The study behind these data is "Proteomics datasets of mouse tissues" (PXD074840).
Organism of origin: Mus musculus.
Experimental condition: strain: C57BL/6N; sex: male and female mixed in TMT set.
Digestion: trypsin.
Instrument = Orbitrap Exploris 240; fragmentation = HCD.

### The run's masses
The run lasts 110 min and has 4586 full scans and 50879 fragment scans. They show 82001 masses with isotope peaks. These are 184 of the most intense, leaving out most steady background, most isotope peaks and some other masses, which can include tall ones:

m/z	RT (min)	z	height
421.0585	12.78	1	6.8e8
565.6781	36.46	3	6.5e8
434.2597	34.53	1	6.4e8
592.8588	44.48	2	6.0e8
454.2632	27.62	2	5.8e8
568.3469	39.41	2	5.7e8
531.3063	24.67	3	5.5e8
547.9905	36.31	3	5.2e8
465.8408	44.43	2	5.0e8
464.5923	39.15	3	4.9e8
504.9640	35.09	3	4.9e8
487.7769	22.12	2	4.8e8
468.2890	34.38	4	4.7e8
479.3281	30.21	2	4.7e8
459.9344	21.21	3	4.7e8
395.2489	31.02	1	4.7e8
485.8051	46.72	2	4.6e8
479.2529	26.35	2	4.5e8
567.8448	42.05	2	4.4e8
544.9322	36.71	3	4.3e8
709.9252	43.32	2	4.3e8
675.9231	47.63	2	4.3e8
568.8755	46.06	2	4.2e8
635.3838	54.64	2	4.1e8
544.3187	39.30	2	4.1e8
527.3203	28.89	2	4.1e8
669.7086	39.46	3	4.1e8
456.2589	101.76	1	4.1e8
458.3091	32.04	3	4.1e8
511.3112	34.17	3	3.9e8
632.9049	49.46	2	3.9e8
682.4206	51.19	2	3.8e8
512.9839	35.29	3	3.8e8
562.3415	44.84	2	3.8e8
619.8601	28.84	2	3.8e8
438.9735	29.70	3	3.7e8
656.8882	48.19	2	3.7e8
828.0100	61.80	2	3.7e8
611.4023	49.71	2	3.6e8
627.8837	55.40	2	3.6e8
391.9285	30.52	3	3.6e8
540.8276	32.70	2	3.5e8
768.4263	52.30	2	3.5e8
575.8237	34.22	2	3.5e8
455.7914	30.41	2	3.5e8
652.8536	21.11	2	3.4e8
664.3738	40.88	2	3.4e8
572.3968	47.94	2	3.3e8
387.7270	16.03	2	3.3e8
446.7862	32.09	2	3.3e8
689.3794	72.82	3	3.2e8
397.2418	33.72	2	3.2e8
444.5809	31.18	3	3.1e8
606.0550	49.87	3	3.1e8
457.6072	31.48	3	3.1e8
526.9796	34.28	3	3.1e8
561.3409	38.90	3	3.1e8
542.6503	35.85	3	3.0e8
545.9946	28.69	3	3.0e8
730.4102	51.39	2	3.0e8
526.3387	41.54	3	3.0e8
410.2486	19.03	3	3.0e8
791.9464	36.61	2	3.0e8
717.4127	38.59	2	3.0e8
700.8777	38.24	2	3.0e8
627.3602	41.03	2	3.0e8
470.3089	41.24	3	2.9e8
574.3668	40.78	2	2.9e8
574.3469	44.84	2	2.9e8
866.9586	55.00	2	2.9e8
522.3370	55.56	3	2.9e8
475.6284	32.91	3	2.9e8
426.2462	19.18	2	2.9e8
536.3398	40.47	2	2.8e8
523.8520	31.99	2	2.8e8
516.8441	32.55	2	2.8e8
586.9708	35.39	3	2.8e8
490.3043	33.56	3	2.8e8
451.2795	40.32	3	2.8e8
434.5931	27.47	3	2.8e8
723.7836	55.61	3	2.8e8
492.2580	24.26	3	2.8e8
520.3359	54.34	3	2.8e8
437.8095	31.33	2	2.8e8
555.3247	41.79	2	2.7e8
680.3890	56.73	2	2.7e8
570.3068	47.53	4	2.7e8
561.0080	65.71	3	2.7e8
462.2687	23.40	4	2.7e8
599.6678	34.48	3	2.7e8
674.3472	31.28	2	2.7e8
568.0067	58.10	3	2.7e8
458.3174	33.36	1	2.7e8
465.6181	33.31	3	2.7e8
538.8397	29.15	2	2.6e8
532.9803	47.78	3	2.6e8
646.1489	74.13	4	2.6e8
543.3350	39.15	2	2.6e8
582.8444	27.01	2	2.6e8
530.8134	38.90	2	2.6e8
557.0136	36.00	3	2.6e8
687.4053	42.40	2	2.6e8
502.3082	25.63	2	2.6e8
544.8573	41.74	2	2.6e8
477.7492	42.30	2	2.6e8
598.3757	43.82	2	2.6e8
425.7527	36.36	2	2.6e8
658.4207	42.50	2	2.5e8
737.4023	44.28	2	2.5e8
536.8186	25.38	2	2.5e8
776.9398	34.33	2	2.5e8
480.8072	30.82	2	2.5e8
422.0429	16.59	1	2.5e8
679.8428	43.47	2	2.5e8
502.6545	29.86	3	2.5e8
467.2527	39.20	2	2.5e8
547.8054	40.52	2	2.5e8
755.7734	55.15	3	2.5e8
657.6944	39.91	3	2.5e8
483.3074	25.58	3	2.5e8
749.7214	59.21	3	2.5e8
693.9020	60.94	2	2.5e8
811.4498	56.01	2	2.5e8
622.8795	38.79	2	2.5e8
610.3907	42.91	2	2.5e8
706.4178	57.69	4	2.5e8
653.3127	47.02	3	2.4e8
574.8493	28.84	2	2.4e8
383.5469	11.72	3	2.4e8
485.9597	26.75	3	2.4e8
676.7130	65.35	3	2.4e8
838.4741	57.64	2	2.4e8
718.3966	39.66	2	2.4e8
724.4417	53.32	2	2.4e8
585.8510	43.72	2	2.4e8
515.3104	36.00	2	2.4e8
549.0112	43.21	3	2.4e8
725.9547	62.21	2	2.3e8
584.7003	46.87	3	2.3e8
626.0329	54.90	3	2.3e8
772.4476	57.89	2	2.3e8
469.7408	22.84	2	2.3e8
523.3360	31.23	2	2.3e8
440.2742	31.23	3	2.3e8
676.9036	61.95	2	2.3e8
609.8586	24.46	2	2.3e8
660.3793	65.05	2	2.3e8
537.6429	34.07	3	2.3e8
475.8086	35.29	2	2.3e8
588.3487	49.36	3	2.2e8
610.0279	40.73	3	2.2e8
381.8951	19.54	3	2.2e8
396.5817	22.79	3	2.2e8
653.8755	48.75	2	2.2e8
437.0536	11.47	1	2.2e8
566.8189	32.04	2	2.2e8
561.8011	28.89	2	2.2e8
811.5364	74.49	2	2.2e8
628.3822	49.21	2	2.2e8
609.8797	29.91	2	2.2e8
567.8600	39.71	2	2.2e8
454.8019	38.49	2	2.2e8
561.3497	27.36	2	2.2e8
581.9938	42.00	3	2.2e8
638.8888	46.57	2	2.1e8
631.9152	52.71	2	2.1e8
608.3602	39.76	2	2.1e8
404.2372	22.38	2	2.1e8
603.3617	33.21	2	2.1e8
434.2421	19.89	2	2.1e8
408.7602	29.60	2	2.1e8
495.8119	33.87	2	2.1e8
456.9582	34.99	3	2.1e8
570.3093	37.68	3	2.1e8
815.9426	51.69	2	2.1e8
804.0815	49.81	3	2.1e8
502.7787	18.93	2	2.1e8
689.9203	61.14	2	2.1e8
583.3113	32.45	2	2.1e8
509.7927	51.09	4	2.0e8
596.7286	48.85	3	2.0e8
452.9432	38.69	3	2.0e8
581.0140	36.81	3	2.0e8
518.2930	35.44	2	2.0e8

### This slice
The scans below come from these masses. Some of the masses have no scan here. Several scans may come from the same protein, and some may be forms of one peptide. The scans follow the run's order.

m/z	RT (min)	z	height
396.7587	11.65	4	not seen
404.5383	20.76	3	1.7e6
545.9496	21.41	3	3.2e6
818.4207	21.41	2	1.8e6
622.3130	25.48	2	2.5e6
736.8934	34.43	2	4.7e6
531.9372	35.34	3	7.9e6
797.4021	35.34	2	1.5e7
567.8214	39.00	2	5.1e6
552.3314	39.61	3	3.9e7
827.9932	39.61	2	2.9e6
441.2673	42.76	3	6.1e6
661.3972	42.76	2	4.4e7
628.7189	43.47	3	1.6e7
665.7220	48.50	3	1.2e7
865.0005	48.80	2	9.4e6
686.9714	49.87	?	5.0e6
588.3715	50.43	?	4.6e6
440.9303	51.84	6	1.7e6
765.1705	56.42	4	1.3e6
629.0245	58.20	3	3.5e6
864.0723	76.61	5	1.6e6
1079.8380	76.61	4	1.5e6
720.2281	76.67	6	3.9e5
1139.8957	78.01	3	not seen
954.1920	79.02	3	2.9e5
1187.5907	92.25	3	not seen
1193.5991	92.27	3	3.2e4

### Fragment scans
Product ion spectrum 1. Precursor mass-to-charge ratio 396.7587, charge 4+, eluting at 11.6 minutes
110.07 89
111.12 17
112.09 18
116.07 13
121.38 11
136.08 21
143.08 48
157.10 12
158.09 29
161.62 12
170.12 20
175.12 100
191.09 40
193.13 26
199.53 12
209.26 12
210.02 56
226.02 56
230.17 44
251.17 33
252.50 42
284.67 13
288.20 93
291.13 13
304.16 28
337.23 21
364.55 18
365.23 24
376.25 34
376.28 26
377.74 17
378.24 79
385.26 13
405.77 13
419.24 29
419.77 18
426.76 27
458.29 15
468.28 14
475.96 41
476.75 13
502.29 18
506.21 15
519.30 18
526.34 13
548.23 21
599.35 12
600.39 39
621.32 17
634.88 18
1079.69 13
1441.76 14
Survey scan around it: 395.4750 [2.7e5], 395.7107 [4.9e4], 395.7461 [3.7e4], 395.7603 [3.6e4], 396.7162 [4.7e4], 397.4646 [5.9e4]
Peak labels: nothing assigned
Leading candidate: unknown

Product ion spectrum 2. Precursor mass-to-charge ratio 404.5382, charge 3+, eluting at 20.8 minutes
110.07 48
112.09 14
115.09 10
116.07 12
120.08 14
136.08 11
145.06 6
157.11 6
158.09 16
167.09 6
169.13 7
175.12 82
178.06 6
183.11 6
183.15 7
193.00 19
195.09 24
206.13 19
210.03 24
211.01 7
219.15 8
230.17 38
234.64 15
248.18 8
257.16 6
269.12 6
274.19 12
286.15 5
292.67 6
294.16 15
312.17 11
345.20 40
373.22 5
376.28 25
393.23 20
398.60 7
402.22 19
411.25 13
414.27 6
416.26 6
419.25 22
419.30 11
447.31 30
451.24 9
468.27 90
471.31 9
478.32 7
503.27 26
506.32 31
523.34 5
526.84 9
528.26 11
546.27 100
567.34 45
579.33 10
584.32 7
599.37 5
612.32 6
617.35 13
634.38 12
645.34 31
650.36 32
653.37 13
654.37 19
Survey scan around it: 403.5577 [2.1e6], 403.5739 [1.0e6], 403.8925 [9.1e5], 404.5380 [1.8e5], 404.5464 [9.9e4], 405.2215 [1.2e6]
Peak labels: nothing assigned
Leading candidate: unidentified

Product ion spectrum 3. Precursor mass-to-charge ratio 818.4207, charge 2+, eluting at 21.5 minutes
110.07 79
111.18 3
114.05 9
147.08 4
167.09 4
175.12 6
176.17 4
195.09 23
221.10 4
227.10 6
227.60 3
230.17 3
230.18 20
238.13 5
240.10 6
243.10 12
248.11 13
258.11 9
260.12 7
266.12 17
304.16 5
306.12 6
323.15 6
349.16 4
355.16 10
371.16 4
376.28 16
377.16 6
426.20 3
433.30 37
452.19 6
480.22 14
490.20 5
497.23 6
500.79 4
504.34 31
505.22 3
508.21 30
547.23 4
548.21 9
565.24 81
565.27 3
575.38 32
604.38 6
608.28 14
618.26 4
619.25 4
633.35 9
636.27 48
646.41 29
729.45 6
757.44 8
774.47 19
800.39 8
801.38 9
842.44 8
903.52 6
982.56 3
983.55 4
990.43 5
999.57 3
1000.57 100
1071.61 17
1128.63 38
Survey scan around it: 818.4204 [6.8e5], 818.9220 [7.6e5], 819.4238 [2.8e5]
Peak labels:
mz,ion
376.28,y1
433.30,y2
504.34,y3
575.38,y4
646.41,y5
774.47,y6
903.52,y7
1000.57,y8
500.79,y8^2+
1071.61,y9
1128.63,y10
633.35,y11^2+
114.05,b1
243.10,b2
371.16,b3
508.21,b4
565.24,b5
636.27,b6
990.43,b9
757.44,y6-NH3
982.56,y8-H2O
983.55,y8-NH3
490.20,b4-H2O
547.23,b5-H2O
548.21,b5-NH3
618.26,b6-H2O
619.25,b6-NH3
480.22,a4
608.28,a6
167.09,internal HG-CO
195.09,internal HG
227.10,internal PE
238.13,internal QH-CO
240.10,internal EQ-H2O
258.11,internal EQ
266.12,internal QH
323.15,internal QHG
355.16,internal PEQ
426.20,internal APEQ
452.19,internal EQHG
497.23,internal PEQAA
110.07,imm. H
Leading candidate: (ac)-AEQHGAPEQAAAGK(tmt)
Confidence: very high, 99%

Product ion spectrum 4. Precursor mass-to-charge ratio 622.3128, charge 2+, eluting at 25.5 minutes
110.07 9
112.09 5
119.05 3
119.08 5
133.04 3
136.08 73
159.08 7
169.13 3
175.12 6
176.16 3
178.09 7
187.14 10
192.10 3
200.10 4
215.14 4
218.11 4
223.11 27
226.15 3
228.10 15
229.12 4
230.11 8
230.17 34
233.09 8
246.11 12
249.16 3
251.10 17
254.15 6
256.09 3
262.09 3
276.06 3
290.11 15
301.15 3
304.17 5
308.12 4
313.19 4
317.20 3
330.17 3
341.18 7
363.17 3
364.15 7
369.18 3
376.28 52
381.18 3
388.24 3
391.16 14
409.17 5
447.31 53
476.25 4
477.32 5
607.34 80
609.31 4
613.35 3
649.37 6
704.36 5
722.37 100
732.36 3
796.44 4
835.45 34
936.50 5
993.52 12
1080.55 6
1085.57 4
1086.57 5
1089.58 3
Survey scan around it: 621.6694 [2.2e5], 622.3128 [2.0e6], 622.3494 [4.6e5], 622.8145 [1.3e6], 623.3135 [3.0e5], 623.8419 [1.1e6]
Peak labels:
mz,ion
376.28,y1
447.31,y2
607.34,y3
722.37,y4
835.45,y5
936.50,y6
993.52,y7
1080.55,y8
251.10,b2
308.12,b3
409.17,b4
704.36,y4-H2O
233.09,b2-H2O
290.11,b3-H2O
391.16,b4-H2O
223.11,a2
381.18,a4
159.08,internal GT
187.14,internal TL-CO
215.14,internal TL
228.10,internal SGT-H2O
229.12,internal LD
246.11,internal SGT
276.06,internal DC(cam)
330.17,internal TLD
133.04,imm. C(cam)
136.08,imm. Y
230.17,tag ion
Leading candidate: YSGTLDC(cam)AK(tmt)
Confidence: very high, 99%

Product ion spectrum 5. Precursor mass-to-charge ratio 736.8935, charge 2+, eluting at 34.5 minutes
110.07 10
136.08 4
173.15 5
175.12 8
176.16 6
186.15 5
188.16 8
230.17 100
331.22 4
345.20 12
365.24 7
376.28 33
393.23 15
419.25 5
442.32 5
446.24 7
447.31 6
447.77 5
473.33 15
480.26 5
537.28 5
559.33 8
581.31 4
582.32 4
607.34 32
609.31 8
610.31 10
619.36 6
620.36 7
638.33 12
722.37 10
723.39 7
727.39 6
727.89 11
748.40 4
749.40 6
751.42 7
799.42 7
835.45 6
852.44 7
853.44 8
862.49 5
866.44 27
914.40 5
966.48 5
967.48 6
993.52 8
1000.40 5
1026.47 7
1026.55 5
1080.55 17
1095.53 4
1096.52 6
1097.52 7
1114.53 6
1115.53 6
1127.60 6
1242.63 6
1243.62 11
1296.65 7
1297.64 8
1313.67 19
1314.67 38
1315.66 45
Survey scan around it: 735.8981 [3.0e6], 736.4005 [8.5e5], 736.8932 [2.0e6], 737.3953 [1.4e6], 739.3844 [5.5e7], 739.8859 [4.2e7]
Relative to scan 4, this peptide measures about 229.16 Da heavier. Recurring here: that scan's y1, y2, y3, y4, y5, y7 and y8. Moved by the same mass: that scan's b2 to 480.26, b3 to 537.28, b4 to 638.33.
Peak labels:
mz,ion
376.28,y1
447.31,y2
607.34,y3
722.37,y4
835.45,y5
993.52,y7
1080.55,y8
393.23,b1
480.26,b2
537.28,b3
638.33,b4
751.42,b5
866.44,b6
1026.47,b7
1097.52,b8
365.24,a1
727.89,prec-H2O^2+
136.08,imm. Y
230.17,tag ion
Leading candidate: (tmt)-YSGTLDC(cam)AK(tmt)
Confidence: very high, 99%

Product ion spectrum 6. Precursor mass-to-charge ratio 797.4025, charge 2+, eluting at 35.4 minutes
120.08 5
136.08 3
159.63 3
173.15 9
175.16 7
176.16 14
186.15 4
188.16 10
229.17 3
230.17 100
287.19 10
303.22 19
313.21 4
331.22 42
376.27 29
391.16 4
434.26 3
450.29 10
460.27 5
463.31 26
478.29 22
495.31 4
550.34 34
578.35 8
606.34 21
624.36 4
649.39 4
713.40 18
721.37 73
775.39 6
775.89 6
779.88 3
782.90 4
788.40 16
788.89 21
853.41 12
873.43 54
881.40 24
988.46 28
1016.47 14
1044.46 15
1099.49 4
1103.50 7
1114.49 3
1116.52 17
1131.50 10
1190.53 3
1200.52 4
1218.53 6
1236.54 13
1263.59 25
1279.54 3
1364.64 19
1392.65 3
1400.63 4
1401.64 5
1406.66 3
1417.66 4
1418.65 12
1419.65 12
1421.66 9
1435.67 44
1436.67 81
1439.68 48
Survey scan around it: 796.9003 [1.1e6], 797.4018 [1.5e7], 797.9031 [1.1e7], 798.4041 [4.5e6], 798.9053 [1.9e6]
Peak labels:
mz,ion
376.27,y1
463.31,y2
550.34,y3
713.40,y4
873.43,y5
988.46,y6
1116.52,y7
1263.59,y8
331.22,b1
478.29,b2
606.34,b3
721.37,b4
881.40,b5
1044.46,b6
1131.50,b7
1218.53,b8
1099.49,y7-NH3
460.27,b2-H2O
1200.52,b8-H2O
303.22,a1
450.29,a2
578.35,a3
853.41,a5
1016.47,a6
1103.50,a7
1190.53,a8
788.40,prec-H2O^2+
788.89,prec-NH3^2+
391.16,internal FQD
120.08,imm. F
136.08,imm. Y
230.17,tag ion
Leading candidate: (tmt)-TFQDC(cam)YSSK(tmt)
Confidence: very high, 99%

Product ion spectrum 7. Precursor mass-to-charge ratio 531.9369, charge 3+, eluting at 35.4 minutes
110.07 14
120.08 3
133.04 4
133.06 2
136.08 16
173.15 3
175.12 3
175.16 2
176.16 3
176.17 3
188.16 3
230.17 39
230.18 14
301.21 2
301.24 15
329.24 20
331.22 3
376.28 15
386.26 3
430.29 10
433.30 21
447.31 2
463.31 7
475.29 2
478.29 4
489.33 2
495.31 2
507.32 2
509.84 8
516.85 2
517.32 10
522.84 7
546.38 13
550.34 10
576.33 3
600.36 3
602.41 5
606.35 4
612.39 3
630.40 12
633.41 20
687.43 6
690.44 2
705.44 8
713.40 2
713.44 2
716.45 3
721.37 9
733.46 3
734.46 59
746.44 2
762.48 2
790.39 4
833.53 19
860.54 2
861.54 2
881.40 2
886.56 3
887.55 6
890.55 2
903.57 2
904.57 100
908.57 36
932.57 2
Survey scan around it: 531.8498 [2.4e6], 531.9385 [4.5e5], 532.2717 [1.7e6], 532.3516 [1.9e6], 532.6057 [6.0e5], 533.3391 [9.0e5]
Same neutral mass as scan 6, in a different charge state and at about the same time. Recurring here: that scan's b2, b3, b4, b5, y1, y2, y3 and y4.
Peak labels:
mz,ion
376.28,y1
463.31,y2
550.34,y3
713.40,y4
331.22,b1
478.29,b2
606.35,b3
721.37,b4
881.40,b5
120.08,imm. F
133.04,imm. C(cam)
136.08,imm. Y
230.17,tag ion
Leading candidate: (tmt)-TFQDC(cam)YSSK(tmt)
Confidence: high, 90%

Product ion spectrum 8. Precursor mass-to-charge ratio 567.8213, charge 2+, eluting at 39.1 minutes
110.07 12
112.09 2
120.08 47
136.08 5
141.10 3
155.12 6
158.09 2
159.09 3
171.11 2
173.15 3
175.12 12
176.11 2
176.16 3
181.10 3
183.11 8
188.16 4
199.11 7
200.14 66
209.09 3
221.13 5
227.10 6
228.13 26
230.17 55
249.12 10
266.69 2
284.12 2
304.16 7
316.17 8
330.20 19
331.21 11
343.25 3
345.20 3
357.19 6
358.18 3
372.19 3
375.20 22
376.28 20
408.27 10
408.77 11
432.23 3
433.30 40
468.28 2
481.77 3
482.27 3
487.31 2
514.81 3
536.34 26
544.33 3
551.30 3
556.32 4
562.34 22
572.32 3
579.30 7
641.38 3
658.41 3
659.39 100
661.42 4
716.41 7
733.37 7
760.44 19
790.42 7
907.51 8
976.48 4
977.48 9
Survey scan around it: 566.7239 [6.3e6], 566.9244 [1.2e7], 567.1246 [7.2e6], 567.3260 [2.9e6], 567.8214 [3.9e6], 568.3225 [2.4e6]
Peak labels:
mz,ion
376.28,y1
433.30,y2
562.34,y3
659.39,y4
330.20,y4^2+
760.44,y5
907.51,y6
228.13,b2
375.20,b3
544.33,y3-H2O
641.38,y4-H2O
357.19,b3-H2O
358.18,b3-NH3
200.14,a2
171.11,internal TP-CO
181.10,internal TP-H2O
199.11,internal TP
209.09,internal PE-H2O
221.13,internal FT-CO
227.10,internal PE
249.12,internal FT
284.12,internal PEG
120.08,imm. F
230.17,tag ion
Leading candidate: NLFTPEGK(tmt)
Confidence: very high, 99%

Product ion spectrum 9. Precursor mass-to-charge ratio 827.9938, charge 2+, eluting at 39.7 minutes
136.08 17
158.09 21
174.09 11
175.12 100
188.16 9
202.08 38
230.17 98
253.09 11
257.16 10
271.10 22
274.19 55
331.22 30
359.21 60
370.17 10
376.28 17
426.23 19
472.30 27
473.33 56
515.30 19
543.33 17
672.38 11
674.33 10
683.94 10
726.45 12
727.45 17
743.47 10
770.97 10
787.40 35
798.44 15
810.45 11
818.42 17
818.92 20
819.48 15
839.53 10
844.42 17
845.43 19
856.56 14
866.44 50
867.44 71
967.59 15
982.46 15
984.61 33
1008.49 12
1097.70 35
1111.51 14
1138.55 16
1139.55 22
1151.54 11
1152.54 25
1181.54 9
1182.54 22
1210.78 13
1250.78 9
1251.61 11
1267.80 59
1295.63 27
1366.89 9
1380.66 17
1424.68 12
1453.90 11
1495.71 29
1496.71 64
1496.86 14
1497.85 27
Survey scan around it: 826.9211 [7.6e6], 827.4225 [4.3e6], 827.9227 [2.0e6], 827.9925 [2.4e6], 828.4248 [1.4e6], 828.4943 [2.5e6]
Peak labels:
mz,ion
376.28,y1
473.33,y2
743.47,y4
856.56,y5
984.61,y6
1097.70,y7
1210.78,y8
1267.80,y9
683.94,y10^2+
1453.90,y11
727.45,y11^2+
770.97,y12^2+
202.08,b2
726.45,y4-NH3
839.53,y5-NH3
967.59,y6-NH3
1250.78,y9-NH3
271.10,b3-H2O
370.17,b4-H2O
174.09,a2
819.48,prec-NH3^2+
230.17,tag ion
Leading candidate: NSSVGLIQLNRPK(tmt)
Confidence: very high, 99%

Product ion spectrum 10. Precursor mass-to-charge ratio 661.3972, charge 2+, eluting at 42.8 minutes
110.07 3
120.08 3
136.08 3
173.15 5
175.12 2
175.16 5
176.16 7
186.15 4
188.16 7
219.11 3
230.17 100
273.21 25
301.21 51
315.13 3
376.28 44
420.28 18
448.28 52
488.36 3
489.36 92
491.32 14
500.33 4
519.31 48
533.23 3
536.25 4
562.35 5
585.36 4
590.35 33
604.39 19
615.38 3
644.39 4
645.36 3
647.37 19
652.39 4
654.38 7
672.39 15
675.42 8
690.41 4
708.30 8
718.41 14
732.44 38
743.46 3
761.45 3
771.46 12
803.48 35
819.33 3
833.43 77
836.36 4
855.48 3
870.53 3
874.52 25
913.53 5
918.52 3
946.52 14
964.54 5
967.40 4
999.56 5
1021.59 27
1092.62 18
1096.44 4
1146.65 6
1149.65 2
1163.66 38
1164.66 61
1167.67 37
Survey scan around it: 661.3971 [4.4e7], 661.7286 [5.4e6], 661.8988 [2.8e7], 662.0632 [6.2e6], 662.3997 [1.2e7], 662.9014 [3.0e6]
Peak labels:
mz,ion
376.28,y1
489.36,y2
604.39,y3
675.42,y4
732.44,y5
803.48,y6
874.52,y7
1021.59,y8
301.21,b1
448.28,b2
519.31,b3
590.35,b4
647.37,b5
718.41,b6
833.43,b7
946.52,b8
273.21,a1
420.28,a2
491.32,a3
562.35,a4
690.41,a6
918.52,a8
652.39,prec-H2O^2+
219.11,internal FA
315.13,internal AGAD
120.08,imm. F
230.17,tag ion
Leading candidate: (tmt)-AFAAGADIK(tmt)
Confidence: very high, 99%

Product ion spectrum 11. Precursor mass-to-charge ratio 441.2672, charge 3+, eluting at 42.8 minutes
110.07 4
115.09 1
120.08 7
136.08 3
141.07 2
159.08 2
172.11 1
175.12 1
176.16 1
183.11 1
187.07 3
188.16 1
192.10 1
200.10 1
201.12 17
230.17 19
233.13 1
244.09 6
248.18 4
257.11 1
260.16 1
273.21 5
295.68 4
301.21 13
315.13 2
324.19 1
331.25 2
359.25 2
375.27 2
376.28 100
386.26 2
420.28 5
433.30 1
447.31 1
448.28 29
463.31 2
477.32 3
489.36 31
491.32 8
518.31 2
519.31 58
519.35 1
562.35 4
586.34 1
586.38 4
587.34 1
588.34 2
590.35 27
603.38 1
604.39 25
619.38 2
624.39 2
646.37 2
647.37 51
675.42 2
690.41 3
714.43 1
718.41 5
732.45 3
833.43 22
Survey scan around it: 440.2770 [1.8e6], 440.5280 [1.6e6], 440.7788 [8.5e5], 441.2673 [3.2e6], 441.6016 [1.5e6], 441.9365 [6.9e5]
Same neutral mass as scan 10, at another charge and at about the same time. Shared peaks include scan 10's b5, b6, b7, y1, y2, y3, y4 and y5.
Peak labels:
mz,ion
376.28,y1
489.36,y2
604.39,y3
675.42,y4
732.45,y5
301.21,b1
448.28,b2
519.31,b3
590.35,b4
647.37,b5
718.41,b6
833.43,b7
359.25,y1-NH3
586.38,y3-H2O
714.43,y5-H2O
273.21,a1
420.28,a2
491.32,a3
562.35,a4
619.38,a5
690.41,a6
159.08,internal AD-CO
187.07,internal AD
200.10,internal AAG
244.09,internal GAD
315.13,internal AGAD
120.08,imm. F
230.17,tag ion
Leading candidate: (tmt)-AFAAGADIK(tmt)
Confidence: very high, 99%

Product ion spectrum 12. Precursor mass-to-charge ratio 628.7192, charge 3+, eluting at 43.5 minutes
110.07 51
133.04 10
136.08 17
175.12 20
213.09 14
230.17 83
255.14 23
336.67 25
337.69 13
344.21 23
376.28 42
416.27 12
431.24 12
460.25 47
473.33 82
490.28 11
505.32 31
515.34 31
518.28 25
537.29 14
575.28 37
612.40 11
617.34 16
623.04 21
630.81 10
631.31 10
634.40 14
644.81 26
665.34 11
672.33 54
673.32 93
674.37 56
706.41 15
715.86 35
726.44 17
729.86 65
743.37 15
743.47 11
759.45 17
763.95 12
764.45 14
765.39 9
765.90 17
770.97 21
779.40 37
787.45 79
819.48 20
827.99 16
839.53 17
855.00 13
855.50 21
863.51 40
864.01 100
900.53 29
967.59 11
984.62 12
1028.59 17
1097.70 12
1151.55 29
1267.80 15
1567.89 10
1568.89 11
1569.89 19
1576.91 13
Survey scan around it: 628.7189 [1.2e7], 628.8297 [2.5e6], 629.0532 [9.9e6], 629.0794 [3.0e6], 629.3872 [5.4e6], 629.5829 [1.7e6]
Compared with scan 9, the neutral mass is about 229.16 Da heavier. Shared peaks include that scan's y1, y2, y4, y6, y7, y9 and y12^2+. Shifted by that mass: scan 9's b2 to 431.24.
Peak labels:
mz,ion
376.28,y1
473.33,y2
743.47,y4
984.62,y6
1097.70,y7
1267.80,y9
634.40,y9^2+
770.97,y12^2+
344.21,b1
431.24,b2
518.28,b3
617.34,b4
674.37,b5
787.45,b6
900.53,b7
1028.59,b8
706.41,b11^2+
612.40,y3-NH3
726.44,y4-NH3
839.53,y5-NH3
967.59,y6-NH3
490.28,a3
759.45,a6
623.04,prec-NH3^3+
230.17,tag ion
Leading candidate: (tmt)-NSSVGLIQLNRPK(tmt)
Confidence: very high, 99%

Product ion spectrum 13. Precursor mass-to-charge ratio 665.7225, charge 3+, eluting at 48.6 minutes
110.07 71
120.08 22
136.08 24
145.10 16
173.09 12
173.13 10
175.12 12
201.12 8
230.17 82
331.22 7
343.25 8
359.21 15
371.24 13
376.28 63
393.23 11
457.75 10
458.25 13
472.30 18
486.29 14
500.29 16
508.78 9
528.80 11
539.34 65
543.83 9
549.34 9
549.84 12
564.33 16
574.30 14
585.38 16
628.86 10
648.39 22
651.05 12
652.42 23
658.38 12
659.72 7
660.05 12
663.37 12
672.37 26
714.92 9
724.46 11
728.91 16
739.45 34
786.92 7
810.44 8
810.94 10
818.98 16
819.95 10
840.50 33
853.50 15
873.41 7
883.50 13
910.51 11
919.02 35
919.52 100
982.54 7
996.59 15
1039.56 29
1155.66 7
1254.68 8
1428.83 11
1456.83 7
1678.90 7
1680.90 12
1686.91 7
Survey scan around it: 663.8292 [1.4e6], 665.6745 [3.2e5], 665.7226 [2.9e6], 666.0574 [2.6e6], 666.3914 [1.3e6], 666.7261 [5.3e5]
Peak labels:
mz,ion
376.28,y1
539.34,y2
652.42,y3
739.45,y4
840.50,y5
996.59,y7
1254.68,y9
818.98,y12^2+
359.21,b1
472.30,b2
585.38,b3
371.24,b4^2+
500.29,b6^2+
528.80,b7^2+
1155.66,b8
628.86,b9^2+
672.37,b10^2+
1456.83,b11
728.91,b11^2+
810.44,b12^2+
724.46,b4-NH3
853.50,b5-NH3
982.54,b6-NH3
1039.56,b7-NH3
663.37,b10-H2O^2+
331.22,a1
1428.83,a11
659.72,prec-H2O^3+
660.05,prec-NH3^3+
173.13,internal VT-CO
201.12,internal VT
136.08,imm. Y
230.17,tag ion
810.94,b12^2+ isotope
Leading candidate: (tmt)-ELIREEGVTSLYK(tmt)
Confidence: very high, 99%

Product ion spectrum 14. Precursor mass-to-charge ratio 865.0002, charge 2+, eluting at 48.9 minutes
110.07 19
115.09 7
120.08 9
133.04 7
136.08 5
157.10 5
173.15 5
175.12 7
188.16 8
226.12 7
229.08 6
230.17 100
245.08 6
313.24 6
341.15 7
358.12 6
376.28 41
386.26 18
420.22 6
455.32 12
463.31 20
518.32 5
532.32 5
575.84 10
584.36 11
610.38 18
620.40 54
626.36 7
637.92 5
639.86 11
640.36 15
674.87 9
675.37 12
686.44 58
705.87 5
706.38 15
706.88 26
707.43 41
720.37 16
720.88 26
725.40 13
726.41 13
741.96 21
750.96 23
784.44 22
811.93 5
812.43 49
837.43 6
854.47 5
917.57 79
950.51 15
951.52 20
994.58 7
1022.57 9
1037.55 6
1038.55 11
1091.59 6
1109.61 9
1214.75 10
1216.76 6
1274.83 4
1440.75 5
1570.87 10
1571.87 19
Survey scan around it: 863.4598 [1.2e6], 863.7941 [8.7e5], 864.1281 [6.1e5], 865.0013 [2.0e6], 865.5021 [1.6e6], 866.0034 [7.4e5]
Peak labels:
mz,ion
376.28,y1
620.40,y3
707.43,y4
917.57,y6
1274.83,y7
637.92,y7^2+
686.44,y8^2+
750.96,y9^2+
229.08,b2
358.12,b3
812.43,b5
1022.57,b7
1109.61,b8
741.96,y9-H2O^2+
1091.59,b8-H2O
784.44,a5
994.58,a7
245.08,internal DE
455.32,internal PK(tmt)
584.36,internal EPK(tmt)
120.08,imm. F
230.17,tag ion
Leading candidate: (ac)-ADEPK(tmt)PISPFK(tmt)
Confidence: very high, 99%
Probably mixed in: (tmt)-AK(tmt)EFGASEC(cam)ISPQDFSK(tmt), 3+, precursor 863.46. Ions: y2 463.31, y3 610.38, y4 725.40, y6 950.51, y7 1037.55

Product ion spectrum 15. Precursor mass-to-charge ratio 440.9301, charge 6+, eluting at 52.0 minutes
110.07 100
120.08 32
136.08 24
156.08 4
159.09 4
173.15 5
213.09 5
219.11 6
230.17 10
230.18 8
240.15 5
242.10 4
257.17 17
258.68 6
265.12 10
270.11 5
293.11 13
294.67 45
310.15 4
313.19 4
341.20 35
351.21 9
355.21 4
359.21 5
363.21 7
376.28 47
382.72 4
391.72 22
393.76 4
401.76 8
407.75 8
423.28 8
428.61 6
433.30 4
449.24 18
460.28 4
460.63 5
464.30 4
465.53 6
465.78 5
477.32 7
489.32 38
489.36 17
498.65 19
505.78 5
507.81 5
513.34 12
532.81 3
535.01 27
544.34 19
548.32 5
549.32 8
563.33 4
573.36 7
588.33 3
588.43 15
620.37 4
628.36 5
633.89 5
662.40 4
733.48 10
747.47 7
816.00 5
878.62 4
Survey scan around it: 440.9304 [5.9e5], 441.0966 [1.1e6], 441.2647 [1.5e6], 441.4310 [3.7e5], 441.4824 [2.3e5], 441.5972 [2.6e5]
Peak labels:
mz,ion
376.28,y1
513.34,y2
257.17,y2^2+
628.36,y3
363.21,y4^2+
391.72,y5^2+
449.24,y6^2+
505.78,y7^2+
588.33,b3
294.67,b3^2+
351.21,b4^2+
407.75,b5^2+
464.30,b6^2+
507.81,b7^2+
428.61,b9^3+
747.47,b11^2+
498.65,b11^3+
816.00,b12^2+
544.34,b12^3+
620.37,b14^3+
382.72,y5-H2O^2+
633.89,b9-NH3^2+
213.09,internal PD
270.11,internal DGP
110.07,imm. H
Leading candidate: (tmt)-RSDILLSLRPLHIDGPDHK(tmt)
Confidence: very high, 99%

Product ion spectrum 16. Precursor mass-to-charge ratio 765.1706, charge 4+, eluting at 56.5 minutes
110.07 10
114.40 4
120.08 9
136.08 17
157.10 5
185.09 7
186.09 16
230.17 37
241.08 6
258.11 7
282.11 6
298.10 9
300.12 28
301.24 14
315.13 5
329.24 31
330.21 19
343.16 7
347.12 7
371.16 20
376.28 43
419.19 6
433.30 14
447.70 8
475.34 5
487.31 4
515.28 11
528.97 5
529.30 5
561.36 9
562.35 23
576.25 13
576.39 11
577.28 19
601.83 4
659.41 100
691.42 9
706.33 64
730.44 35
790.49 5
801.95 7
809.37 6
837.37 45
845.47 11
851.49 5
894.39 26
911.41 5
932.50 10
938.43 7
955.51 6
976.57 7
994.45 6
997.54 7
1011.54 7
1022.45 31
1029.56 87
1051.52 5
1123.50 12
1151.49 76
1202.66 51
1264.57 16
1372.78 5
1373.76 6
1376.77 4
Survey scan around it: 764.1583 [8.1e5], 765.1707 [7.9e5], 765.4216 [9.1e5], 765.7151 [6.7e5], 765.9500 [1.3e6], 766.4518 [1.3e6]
Peak labels:
mz,ion
376.28,y1
433.30,y2
561.36,y3
801.95,b12^2+
851.49,b13^2+
997.54,b15^2+
110.07,imm. H
120.08,imm. F
136.08,imm. Y
230.17,tag ion
Leading candidate: (tmt)-SHGGLGGSYK(tmt)VTVYELENFQGK(tmt)
Confidence: high, 90%
Probably mixed in: (tmt)-TMDEMGQEIPSDAPWK(tmt), 3+, precursor 765.05. Ions: y2 562.35, b3 577.28, y3 659.41, b4 706.33, y4 730.44, b5 837.37, y5 845.47, b6 894.39, y6 932.50, b7 1022.45, y7 1029.56, b8 1151.49, b9 1264.57

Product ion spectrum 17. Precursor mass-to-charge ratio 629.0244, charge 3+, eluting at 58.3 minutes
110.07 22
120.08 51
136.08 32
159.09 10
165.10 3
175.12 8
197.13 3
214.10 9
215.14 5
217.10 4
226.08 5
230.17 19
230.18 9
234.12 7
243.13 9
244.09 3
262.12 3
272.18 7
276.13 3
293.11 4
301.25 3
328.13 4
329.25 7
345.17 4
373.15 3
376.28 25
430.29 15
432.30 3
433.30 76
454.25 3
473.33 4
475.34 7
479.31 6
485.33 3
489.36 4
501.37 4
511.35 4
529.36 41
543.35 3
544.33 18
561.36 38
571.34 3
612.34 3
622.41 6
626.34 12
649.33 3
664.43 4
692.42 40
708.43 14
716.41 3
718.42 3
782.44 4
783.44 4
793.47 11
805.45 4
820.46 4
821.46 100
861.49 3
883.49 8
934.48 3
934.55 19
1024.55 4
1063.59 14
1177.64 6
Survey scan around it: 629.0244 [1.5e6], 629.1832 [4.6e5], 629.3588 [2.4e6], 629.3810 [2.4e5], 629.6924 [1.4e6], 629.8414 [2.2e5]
Relative to scan 16, the neutral mass is about 1172.60 Da lighter. Recurring here: that scan's y1, y2 and y3.
Peak labels:
mz,ion
376.28,y1
433.30,y2
561.36,y3
708.43,y4
329.25,b1
430.29,b2
529.36,b3
692.42,b4
821.46,b5
934.55,b6
1063.59,b7
1177.64,b8
543.35,y3-H2O
544.33,y3-NH3
805.45,y5-NH3
934.48,y6-NH3
511.35,b3-H2O
301.25,a1
501.37,a3
664.43,a4
793.47,a5
215.14,internal EL-CO
226.08,internal EN-H2O
234.12,internal NF-CO
243.13,internal EL
244.09,internal EN
262.12,internal NF
276.13,internal FQ
293.11,internal YE
120.08,imm. F
136.08,imm. Y
230.17,tag ion
Leading candidate: (tmt)-VTVYELENFQGK(tmt)
Confidence: high, 90%

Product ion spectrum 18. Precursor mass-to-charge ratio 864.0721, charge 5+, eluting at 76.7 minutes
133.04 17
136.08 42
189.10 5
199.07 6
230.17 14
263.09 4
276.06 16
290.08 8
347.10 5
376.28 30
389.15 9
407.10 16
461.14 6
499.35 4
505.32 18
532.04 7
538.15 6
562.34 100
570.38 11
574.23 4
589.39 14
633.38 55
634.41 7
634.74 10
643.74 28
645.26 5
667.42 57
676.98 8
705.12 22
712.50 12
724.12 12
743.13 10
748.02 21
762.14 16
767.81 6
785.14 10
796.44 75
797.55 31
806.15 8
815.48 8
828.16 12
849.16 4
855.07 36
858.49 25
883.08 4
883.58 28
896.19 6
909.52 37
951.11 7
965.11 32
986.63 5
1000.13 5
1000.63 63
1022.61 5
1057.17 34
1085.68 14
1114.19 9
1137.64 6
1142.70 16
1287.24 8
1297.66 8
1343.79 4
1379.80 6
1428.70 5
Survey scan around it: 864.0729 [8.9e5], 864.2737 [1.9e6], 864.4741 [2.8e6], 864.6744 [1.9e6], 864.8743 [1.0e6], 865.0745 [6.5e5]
Peak labels:
mz,ion
376.28,y1
505.32,y2
562.34,y3
633.38,y4
796.44,y5
909.52,y6
1022.61,y7
1137.64,y8
1297.66,y9
1428.70,y10
676.98,b6^2+
712.50,b7^2+
748.02,b8^2+
797.55,b9^2+
532.04,b9^3+
855.07,b10^2+
570.38,b10^3+
883.58,b11^2+
589.39,b11^3+
965.11,b12^2+
643.74,b12^3+
1000.63,b13^2+
667.42,b13^3+
1057.17,b14^2+
705.12,b14^3+
1085.68,b15^2+
724.12,b15^3+
1114.19,b16^2+
743.13,b16^3+
1142.70,b17^2+
762.14,b17^3+
815.48,b18^3+
1287.24,b19^2+
858.49,b19^3+
1343.79,b20^2+
896.19,b20^3+
263.09,internal MM
276.06,internal C(cam)D
290.08,internal C(cam)E
347.10,internal GC(cam)E
389.15,internal C(cam)DI
407.10,internal MC(cam)D
538.15,internal MMC(cam)D
133.04,imm. C(cam)
136.08,imm. Y
230.17,tag ion
Leading candidate: (tmt)-VK(tmt)K(tmt)PVIAAVN(deam)GYALGGGC(cam)ELAMMC(cam)DIIYAGEK(tmt)
Confidence: very high, 99%

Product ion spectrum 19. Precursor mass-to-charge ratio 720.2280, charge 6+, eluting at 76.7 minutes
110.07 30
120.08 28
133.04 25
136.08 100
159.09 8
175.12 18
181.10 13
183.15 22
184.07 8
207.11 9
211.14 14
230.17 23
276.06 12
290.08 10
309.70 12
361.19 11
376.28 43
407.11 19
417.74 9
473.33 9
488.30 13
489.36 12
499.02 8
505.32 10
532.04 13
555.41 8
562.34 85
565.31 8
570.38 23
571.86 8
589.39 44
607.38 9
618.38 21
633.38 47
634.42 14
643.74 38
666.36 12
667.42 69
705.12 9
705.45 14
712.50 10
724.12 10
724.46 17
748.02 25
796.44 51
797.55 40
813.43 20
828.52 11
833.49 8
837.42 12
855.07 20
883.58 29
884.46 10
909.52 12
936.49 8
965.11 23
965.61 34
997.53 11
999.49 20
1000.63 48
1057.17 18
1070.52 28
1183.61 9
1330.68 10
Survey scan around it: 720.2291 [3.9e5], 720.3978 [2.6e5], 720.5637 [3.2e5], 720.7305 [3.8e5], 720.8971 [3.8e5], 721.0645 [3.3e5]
Same neutral mass as scan 18, in a different charge state and at about the same time. Shared peaks include that scan's b14^3+, b15^3+, y1, y2, y3, y4, y5 and y6.
Peak labels:
mz,ion
376.28,y1
505.32,y2
562.34,y3
633.38,y4
796.44,y5
909.52,y6
712.50,b7^2+
748.02,b8^2+
499.02,b8^3+
797.55,b9^2+
532.04,b9^3+
855.07,b10^2+
570.38,b10^3+
883.58,b11^2+
589.39,b11^3+
965.11,b12^2+
643.74,b12^3+
1000.63,b13^2+
667.42,b13^3+
1057.17,b14^2+
705.12,b14^3+
724.12,b15^3+
488.30,y2-NH3
276.06,internal C(cam)D
290.08,internal C(cam)E
407.11,internal MC(cam)D
133.04,imm. C(cam)
136.08,imm. Y
230.17,tag ion
705.45,b14^3+ isotope
724.46,b15^3+ isotope
965.61,b12^2+ isotope
Leading candidate: (tmt)-VK(tmt)K(tmt)PVIAAVN(deam)GYALGGGC(cam)ELAMMC(cam)DIIYAGEK(tmt)
Confidence: high, 90%

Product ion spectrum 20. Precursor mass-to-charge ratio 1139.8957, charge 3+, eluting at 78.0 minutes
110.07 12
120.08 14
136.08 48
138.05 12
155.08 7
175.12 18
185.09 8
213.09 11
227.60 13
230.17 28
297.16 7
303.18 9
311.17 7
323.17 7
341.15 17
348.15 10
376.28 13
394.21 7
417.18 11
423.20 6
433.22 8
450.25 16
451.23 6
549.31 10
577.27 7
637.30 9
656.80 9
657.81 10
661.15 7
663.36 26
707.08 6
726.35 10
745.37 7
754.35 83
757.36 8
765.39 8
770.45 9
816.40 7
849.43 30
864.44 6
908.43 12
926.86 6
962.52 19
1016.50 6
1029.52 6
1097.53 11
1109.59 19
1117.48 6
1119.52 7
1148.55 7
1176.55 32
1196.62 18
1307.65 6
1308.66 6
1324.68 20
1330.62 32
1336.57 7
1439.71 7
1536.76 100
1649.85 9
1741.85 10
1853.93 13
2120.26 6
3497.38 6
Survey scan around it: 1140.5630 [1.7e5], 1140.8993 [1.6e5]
Peak labels:
mz,ion
175.12,y1
303.18,y2
450.25,y3
549.31,y4
663.36,y5
849.43,y6
962.52,y7
1109.59,y8
1196.62,y9
1324.68,y10
1439.71,y11
1536.76,y12
1649.85,y13
185.09,b2
348.15,b3
754.35,b6
908.43,b8
1119.52,b11
1176.55,b12
637.30,b13^2+
1330.62,b14
433.22,y3-NH3
1307.65,y10-NH3
417.18,b4-H2O
656.80,b14-H2O^2+
726.35,a6
1148.55,a12
155.08,internal PG
213.09,internal PD
297.16,internal GPAA
323.17,internal PGPA
341.15,internal PDQ
394.21,internal PGPAA
423.20,internal PGPGGG
451.23,internal PGPAAG
120.08,imm. F
136.08,imm. Y
1308.66,y10-NH3 isotope
Leading candidate: (ac)-AAYSYRPGPGGGPGPAAGAALPDQSFLWNVFQR
Confidence: very high, 99%

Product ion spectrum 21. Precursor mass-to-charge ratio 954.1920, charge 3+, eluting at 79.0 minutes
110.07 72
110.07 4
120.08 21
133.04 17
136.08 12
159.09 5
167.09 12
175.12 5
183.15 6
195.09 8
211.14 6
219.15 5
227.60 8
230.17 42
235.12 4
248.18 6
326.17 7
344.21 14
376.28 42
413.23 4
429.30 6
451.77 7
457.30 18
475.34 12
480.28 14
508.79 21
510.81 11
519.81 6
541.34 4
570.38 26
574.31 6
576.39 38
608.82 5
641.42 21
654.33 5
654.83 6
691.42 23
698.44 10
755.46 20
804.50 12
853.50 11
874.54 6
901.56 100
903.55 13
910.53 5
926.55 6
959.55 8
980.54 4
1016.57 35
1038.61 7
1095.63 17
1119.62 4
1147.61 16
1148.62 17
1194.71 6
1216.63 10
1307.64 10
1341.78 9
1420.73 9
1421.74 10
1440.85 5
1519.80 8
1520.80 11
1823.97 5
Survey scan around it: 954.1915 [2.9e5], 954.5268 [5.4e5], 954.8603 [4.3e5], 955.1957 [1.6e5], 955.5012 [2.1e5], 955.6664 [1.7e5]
Peak labels:
mz,ion
376.28,y1
475.34,y2
576.39,y3
691.42,y4
804.50,y5
901.56,y6
1038.61,y7
519.81,y7^2+
1095.63,y8
1194.71,y9
1341.78,y10
1440.85,y11
344.21,b1
457.30,b2
570.38,b3
641.42,b4
698.44,b5
755.46,b6
959.55,b8
1016.57,b9
1147.61,b10
1307.64,b11
1420.73,b12
1519.80,b13
510.81,y7-H2O^2+
429.30,a2
1119.62,a10
167.09,internal GH-CO
183.15,internal PL-CO
195.09,internal GH
211.14,internal PL
235.12,internal HP
326.17,internal PLD
110.07,imm. H
120.08,imm. F
133.04,imm. C(cam)
230.17,tag ion
1148.62,b10 isotope
1421.74,b12 isotope
1520.80,b13 isotope
Leading candidate: (tmt)-NLLAGGFGGMC(cam)LVFVGHPLDTVK(tmt)
Confidence: very high, 99%

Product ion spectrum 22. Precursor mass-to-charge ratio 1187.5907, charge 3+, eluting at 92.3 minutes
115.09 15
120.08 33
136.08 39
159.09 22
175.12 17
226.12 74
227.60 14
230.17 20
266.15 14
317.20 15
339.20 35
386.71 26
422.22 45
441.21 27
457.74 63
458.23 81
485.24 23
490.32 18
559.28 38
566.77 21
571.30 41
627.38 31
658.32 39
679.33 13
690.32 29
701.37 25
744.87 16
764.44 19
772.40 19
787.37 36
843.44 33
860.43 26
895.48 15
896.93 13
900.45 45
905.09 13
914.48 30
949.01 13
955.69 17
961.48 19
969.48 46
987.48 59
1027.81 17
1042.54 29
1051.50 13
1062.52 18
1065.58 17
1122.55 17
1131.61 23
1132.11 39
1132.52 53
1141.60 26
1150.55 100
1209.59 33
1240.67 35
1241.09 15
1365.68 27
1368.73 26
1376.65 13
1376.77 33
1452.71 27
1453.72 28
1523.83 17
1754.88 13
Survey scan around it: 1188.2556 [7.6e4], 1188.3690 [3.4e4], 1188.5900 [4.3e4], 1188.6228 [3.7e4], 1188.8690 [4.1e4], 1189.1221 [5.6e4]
Peak labels:
mz,ion
175.12,y1
458.23,y4
559.28,y5
690.32,y6
860.43,y8
961.48,y9
1062.52,y10
1209.59,y11
1365.68,y13
1452.71,y14
317.20,b1
658.32,b4
787.37,b5
900.45,b6
987.48,b7
1150.55,b8
441.21,y4-NH3
969.48,b7-H2O
1132.52,b8-H2O
1122.55,a8
226.12,internal PQ
339.20,internal PQL
120.08,imm. F
136.08,imm. Y
230.17,tag ion
1453.72,y14 isotope
Leading candidate: (tmt)-SPEDELSYPQLFTAGMLSGVFTTGIMTPGER
Confidence: very high, 99%
Probably mixed in: (tmt)-GSTPEAAAQVVQWVSFADSDIVPPASTWVFPTLGIMHHNK(tmt), 4+, precursor 1188.12. Ions: y2 490.32, y3 627.38, b5 701.37, y4 764.44, b6 772.40, b7 843.44, y5 895.48, b8 914.48, b9 1042.54, y7 1065.58, b10 1141.60, b11 1240.67, b12 1368.73, y10 1376.77, y11 1523.83

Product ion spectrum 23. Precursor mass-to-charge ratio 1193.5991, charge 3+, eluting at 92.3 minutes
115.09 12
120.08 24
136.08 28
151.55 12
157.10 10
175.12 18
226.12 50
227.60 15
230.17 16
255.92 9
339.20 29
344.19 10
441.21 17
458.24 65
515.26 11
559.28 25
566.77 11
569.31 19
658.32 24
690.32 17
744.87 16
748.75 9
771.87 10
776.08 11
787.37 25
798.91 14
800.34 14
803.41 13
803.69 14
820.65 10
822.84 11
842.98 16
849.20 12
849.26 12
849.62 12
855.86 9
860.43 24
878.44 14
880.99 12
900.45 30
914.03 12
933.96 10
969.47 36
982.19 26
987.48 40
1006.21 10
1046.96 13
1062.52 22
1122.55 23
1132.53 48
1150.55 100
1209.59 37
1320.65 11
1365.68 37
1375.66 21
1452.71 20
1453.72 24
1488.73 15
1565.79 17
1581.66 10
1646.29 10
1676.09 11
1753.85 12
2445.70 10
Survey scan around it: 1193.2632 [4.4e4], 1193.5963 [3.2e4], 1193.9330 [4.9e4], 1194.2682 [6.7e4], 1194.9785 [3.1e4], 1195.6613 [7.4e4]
Peak labels:
mz,ion
175.12,y1
458.24,y4
559.28,y5
690.32,y6
803.41,y7
860.43,y8
1062.52,y10
1209.59,y11
1365.68,y13
1452.71,y14
1565.79,y15
658.32,b4
787.37,b5
900.45,b6
987.48,b7
1150.55,b8
1375.66,b10
1488.73,b11
441.21,y4-NH3
969.47,b7-H2O
1132.53,b8-H2O
1122.55,a8
226.12,internal PQ
339.20,internal PQL
120.08,imm. F
136.08,imm. Y
230.17,tag ion
1453.72,y14 isotope
Leading candidate: (tmt)-SPEDELSYPQLFTAGM(ox)LSGVFTTGIMTPGER at M+2
Confidence: high, 90%

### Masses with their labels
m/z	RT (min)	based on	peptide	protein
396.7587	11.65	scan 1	unlabelled	-
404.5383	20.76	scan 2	unlabelled	-
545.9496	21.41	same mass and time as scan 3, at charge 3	(ac)-AEQHGAPEQAAAGK(tmt)	Crybb3
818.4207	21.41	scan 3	(ac)-AEQHGAPEQAAAGK(tmt)	Crybb3
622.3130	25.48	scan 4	YSGTLDC(cam)AK(tmt)	Slc25a20
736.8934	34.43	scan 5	(tmt)-YSGTLDC(cam)AK(tmt)	Slc25a20
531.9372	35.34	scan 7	(tmt)-TFQDC(cam)YSSK(tmt)	Echs1
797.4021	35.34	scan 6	(tmt)-TFQDC(cam)YSSK(tmt)	Echs1
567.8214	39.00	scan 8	NLFTPEGK(tmt)	Slc25a20
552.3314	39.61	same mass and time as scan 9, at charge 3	NSSVGLIQLNRPK(tmt)	Echs1
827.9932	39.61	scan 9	NSSVGLIQLNRPK(tmt)	Echs1
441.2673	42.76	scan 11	(tmt)-AFAAGADIK(tmt)	Echs1
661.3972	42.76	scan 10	(tmt)-AFAAGADIK(tmt)	Echs1
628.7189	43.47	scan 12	(tmt)-NSSVGLIQLNRPK(tmt)	Echs1
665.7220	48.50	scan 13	(tmt)-ELIREEGVTSLYK(tmt)	Slc25a20
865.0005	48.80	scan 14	(ac)-ADEPK(tmt)PISPFK(tmt)	Slc25a20
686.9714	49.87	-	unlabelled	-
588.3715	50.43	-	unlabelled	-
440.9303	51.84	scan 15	(tmt)-RSDILLSLRPLHIDGPDHK(tmt)	Crybb3
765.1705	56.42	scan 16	(tmt)-SHGGLGGSYK(tmt)VTVYELENFQGK(tmt)	Crybb3
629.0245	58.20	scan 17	(tmt)-VTVYELENFQGK(tmt)	Crybb3
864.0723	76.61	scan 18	(tmt)-VK(tmt)K(tmt)PVIAAVN(deam)GYALGGGC(cam)ELAMMC(cam)DIIYAGEK(tmt)	Echs1
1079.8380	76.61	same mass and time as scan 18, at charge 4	(tmt)-VK(tmt)K(tmt)PVIAAVN(deam)GYALGGGC(cam)ELAMMC(cam)DIIYAGEK(tmt)	Echs1
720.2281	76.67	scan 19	(tmt)-VK(tmt)K(tmt)PVIAAVN(deam)GYALGGGC(cam)ELAMMC(cam)DIIYAGEK(tmt)	Echs1
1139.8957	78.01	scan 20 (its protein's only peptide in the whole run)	(ac)-AAYSYRPGPGGGPGPAAGAALPDQSFLWNVFQR	Pdcd6 (rests on one peptide)
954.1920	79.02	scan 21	(tmt)-NLLAGGFGGMC(cam)LVFVGHPLDTVK(tmt)	Slc25a20
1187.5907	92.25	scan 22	(tmt)-SPEDELSYPQLFTAGMLSGVFTTGIMTPGER	Slc25a20
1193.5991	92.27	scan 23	(tmt)-SPEDELSYPQLFTAGM(ox)LSGVFTTGIMTPGER at M+2	Slc25a20

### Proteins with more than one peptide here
- Scans 3, 15, 16 and 17: 4 peptides of Beta-crystallin B3 (Crybb3, Q9JJU9). These scans cover residues 2-37 and 97-115 of its 211 residues.
- Scans 4, 5, 8, 13, 14, 21, 22 and 23: 6 peptides of Mitochondrial carnitine/acylcarnitine carrier protein (Slc25a20, Q9Z2Z6). These scans cover residues 2-35, 103-133, 149-157, 195-202 and 255-267 of its 301 residues.
- Scans 6, 7, 9, 10, 11, 12, 18 and 19: 4 peptides of Enoyl-CoA hydratase, mitochondrial (Echs1, Q8BH95). These scans cover residues 44-56, 93-101, 107-115 and 126-157 of its 290 residues.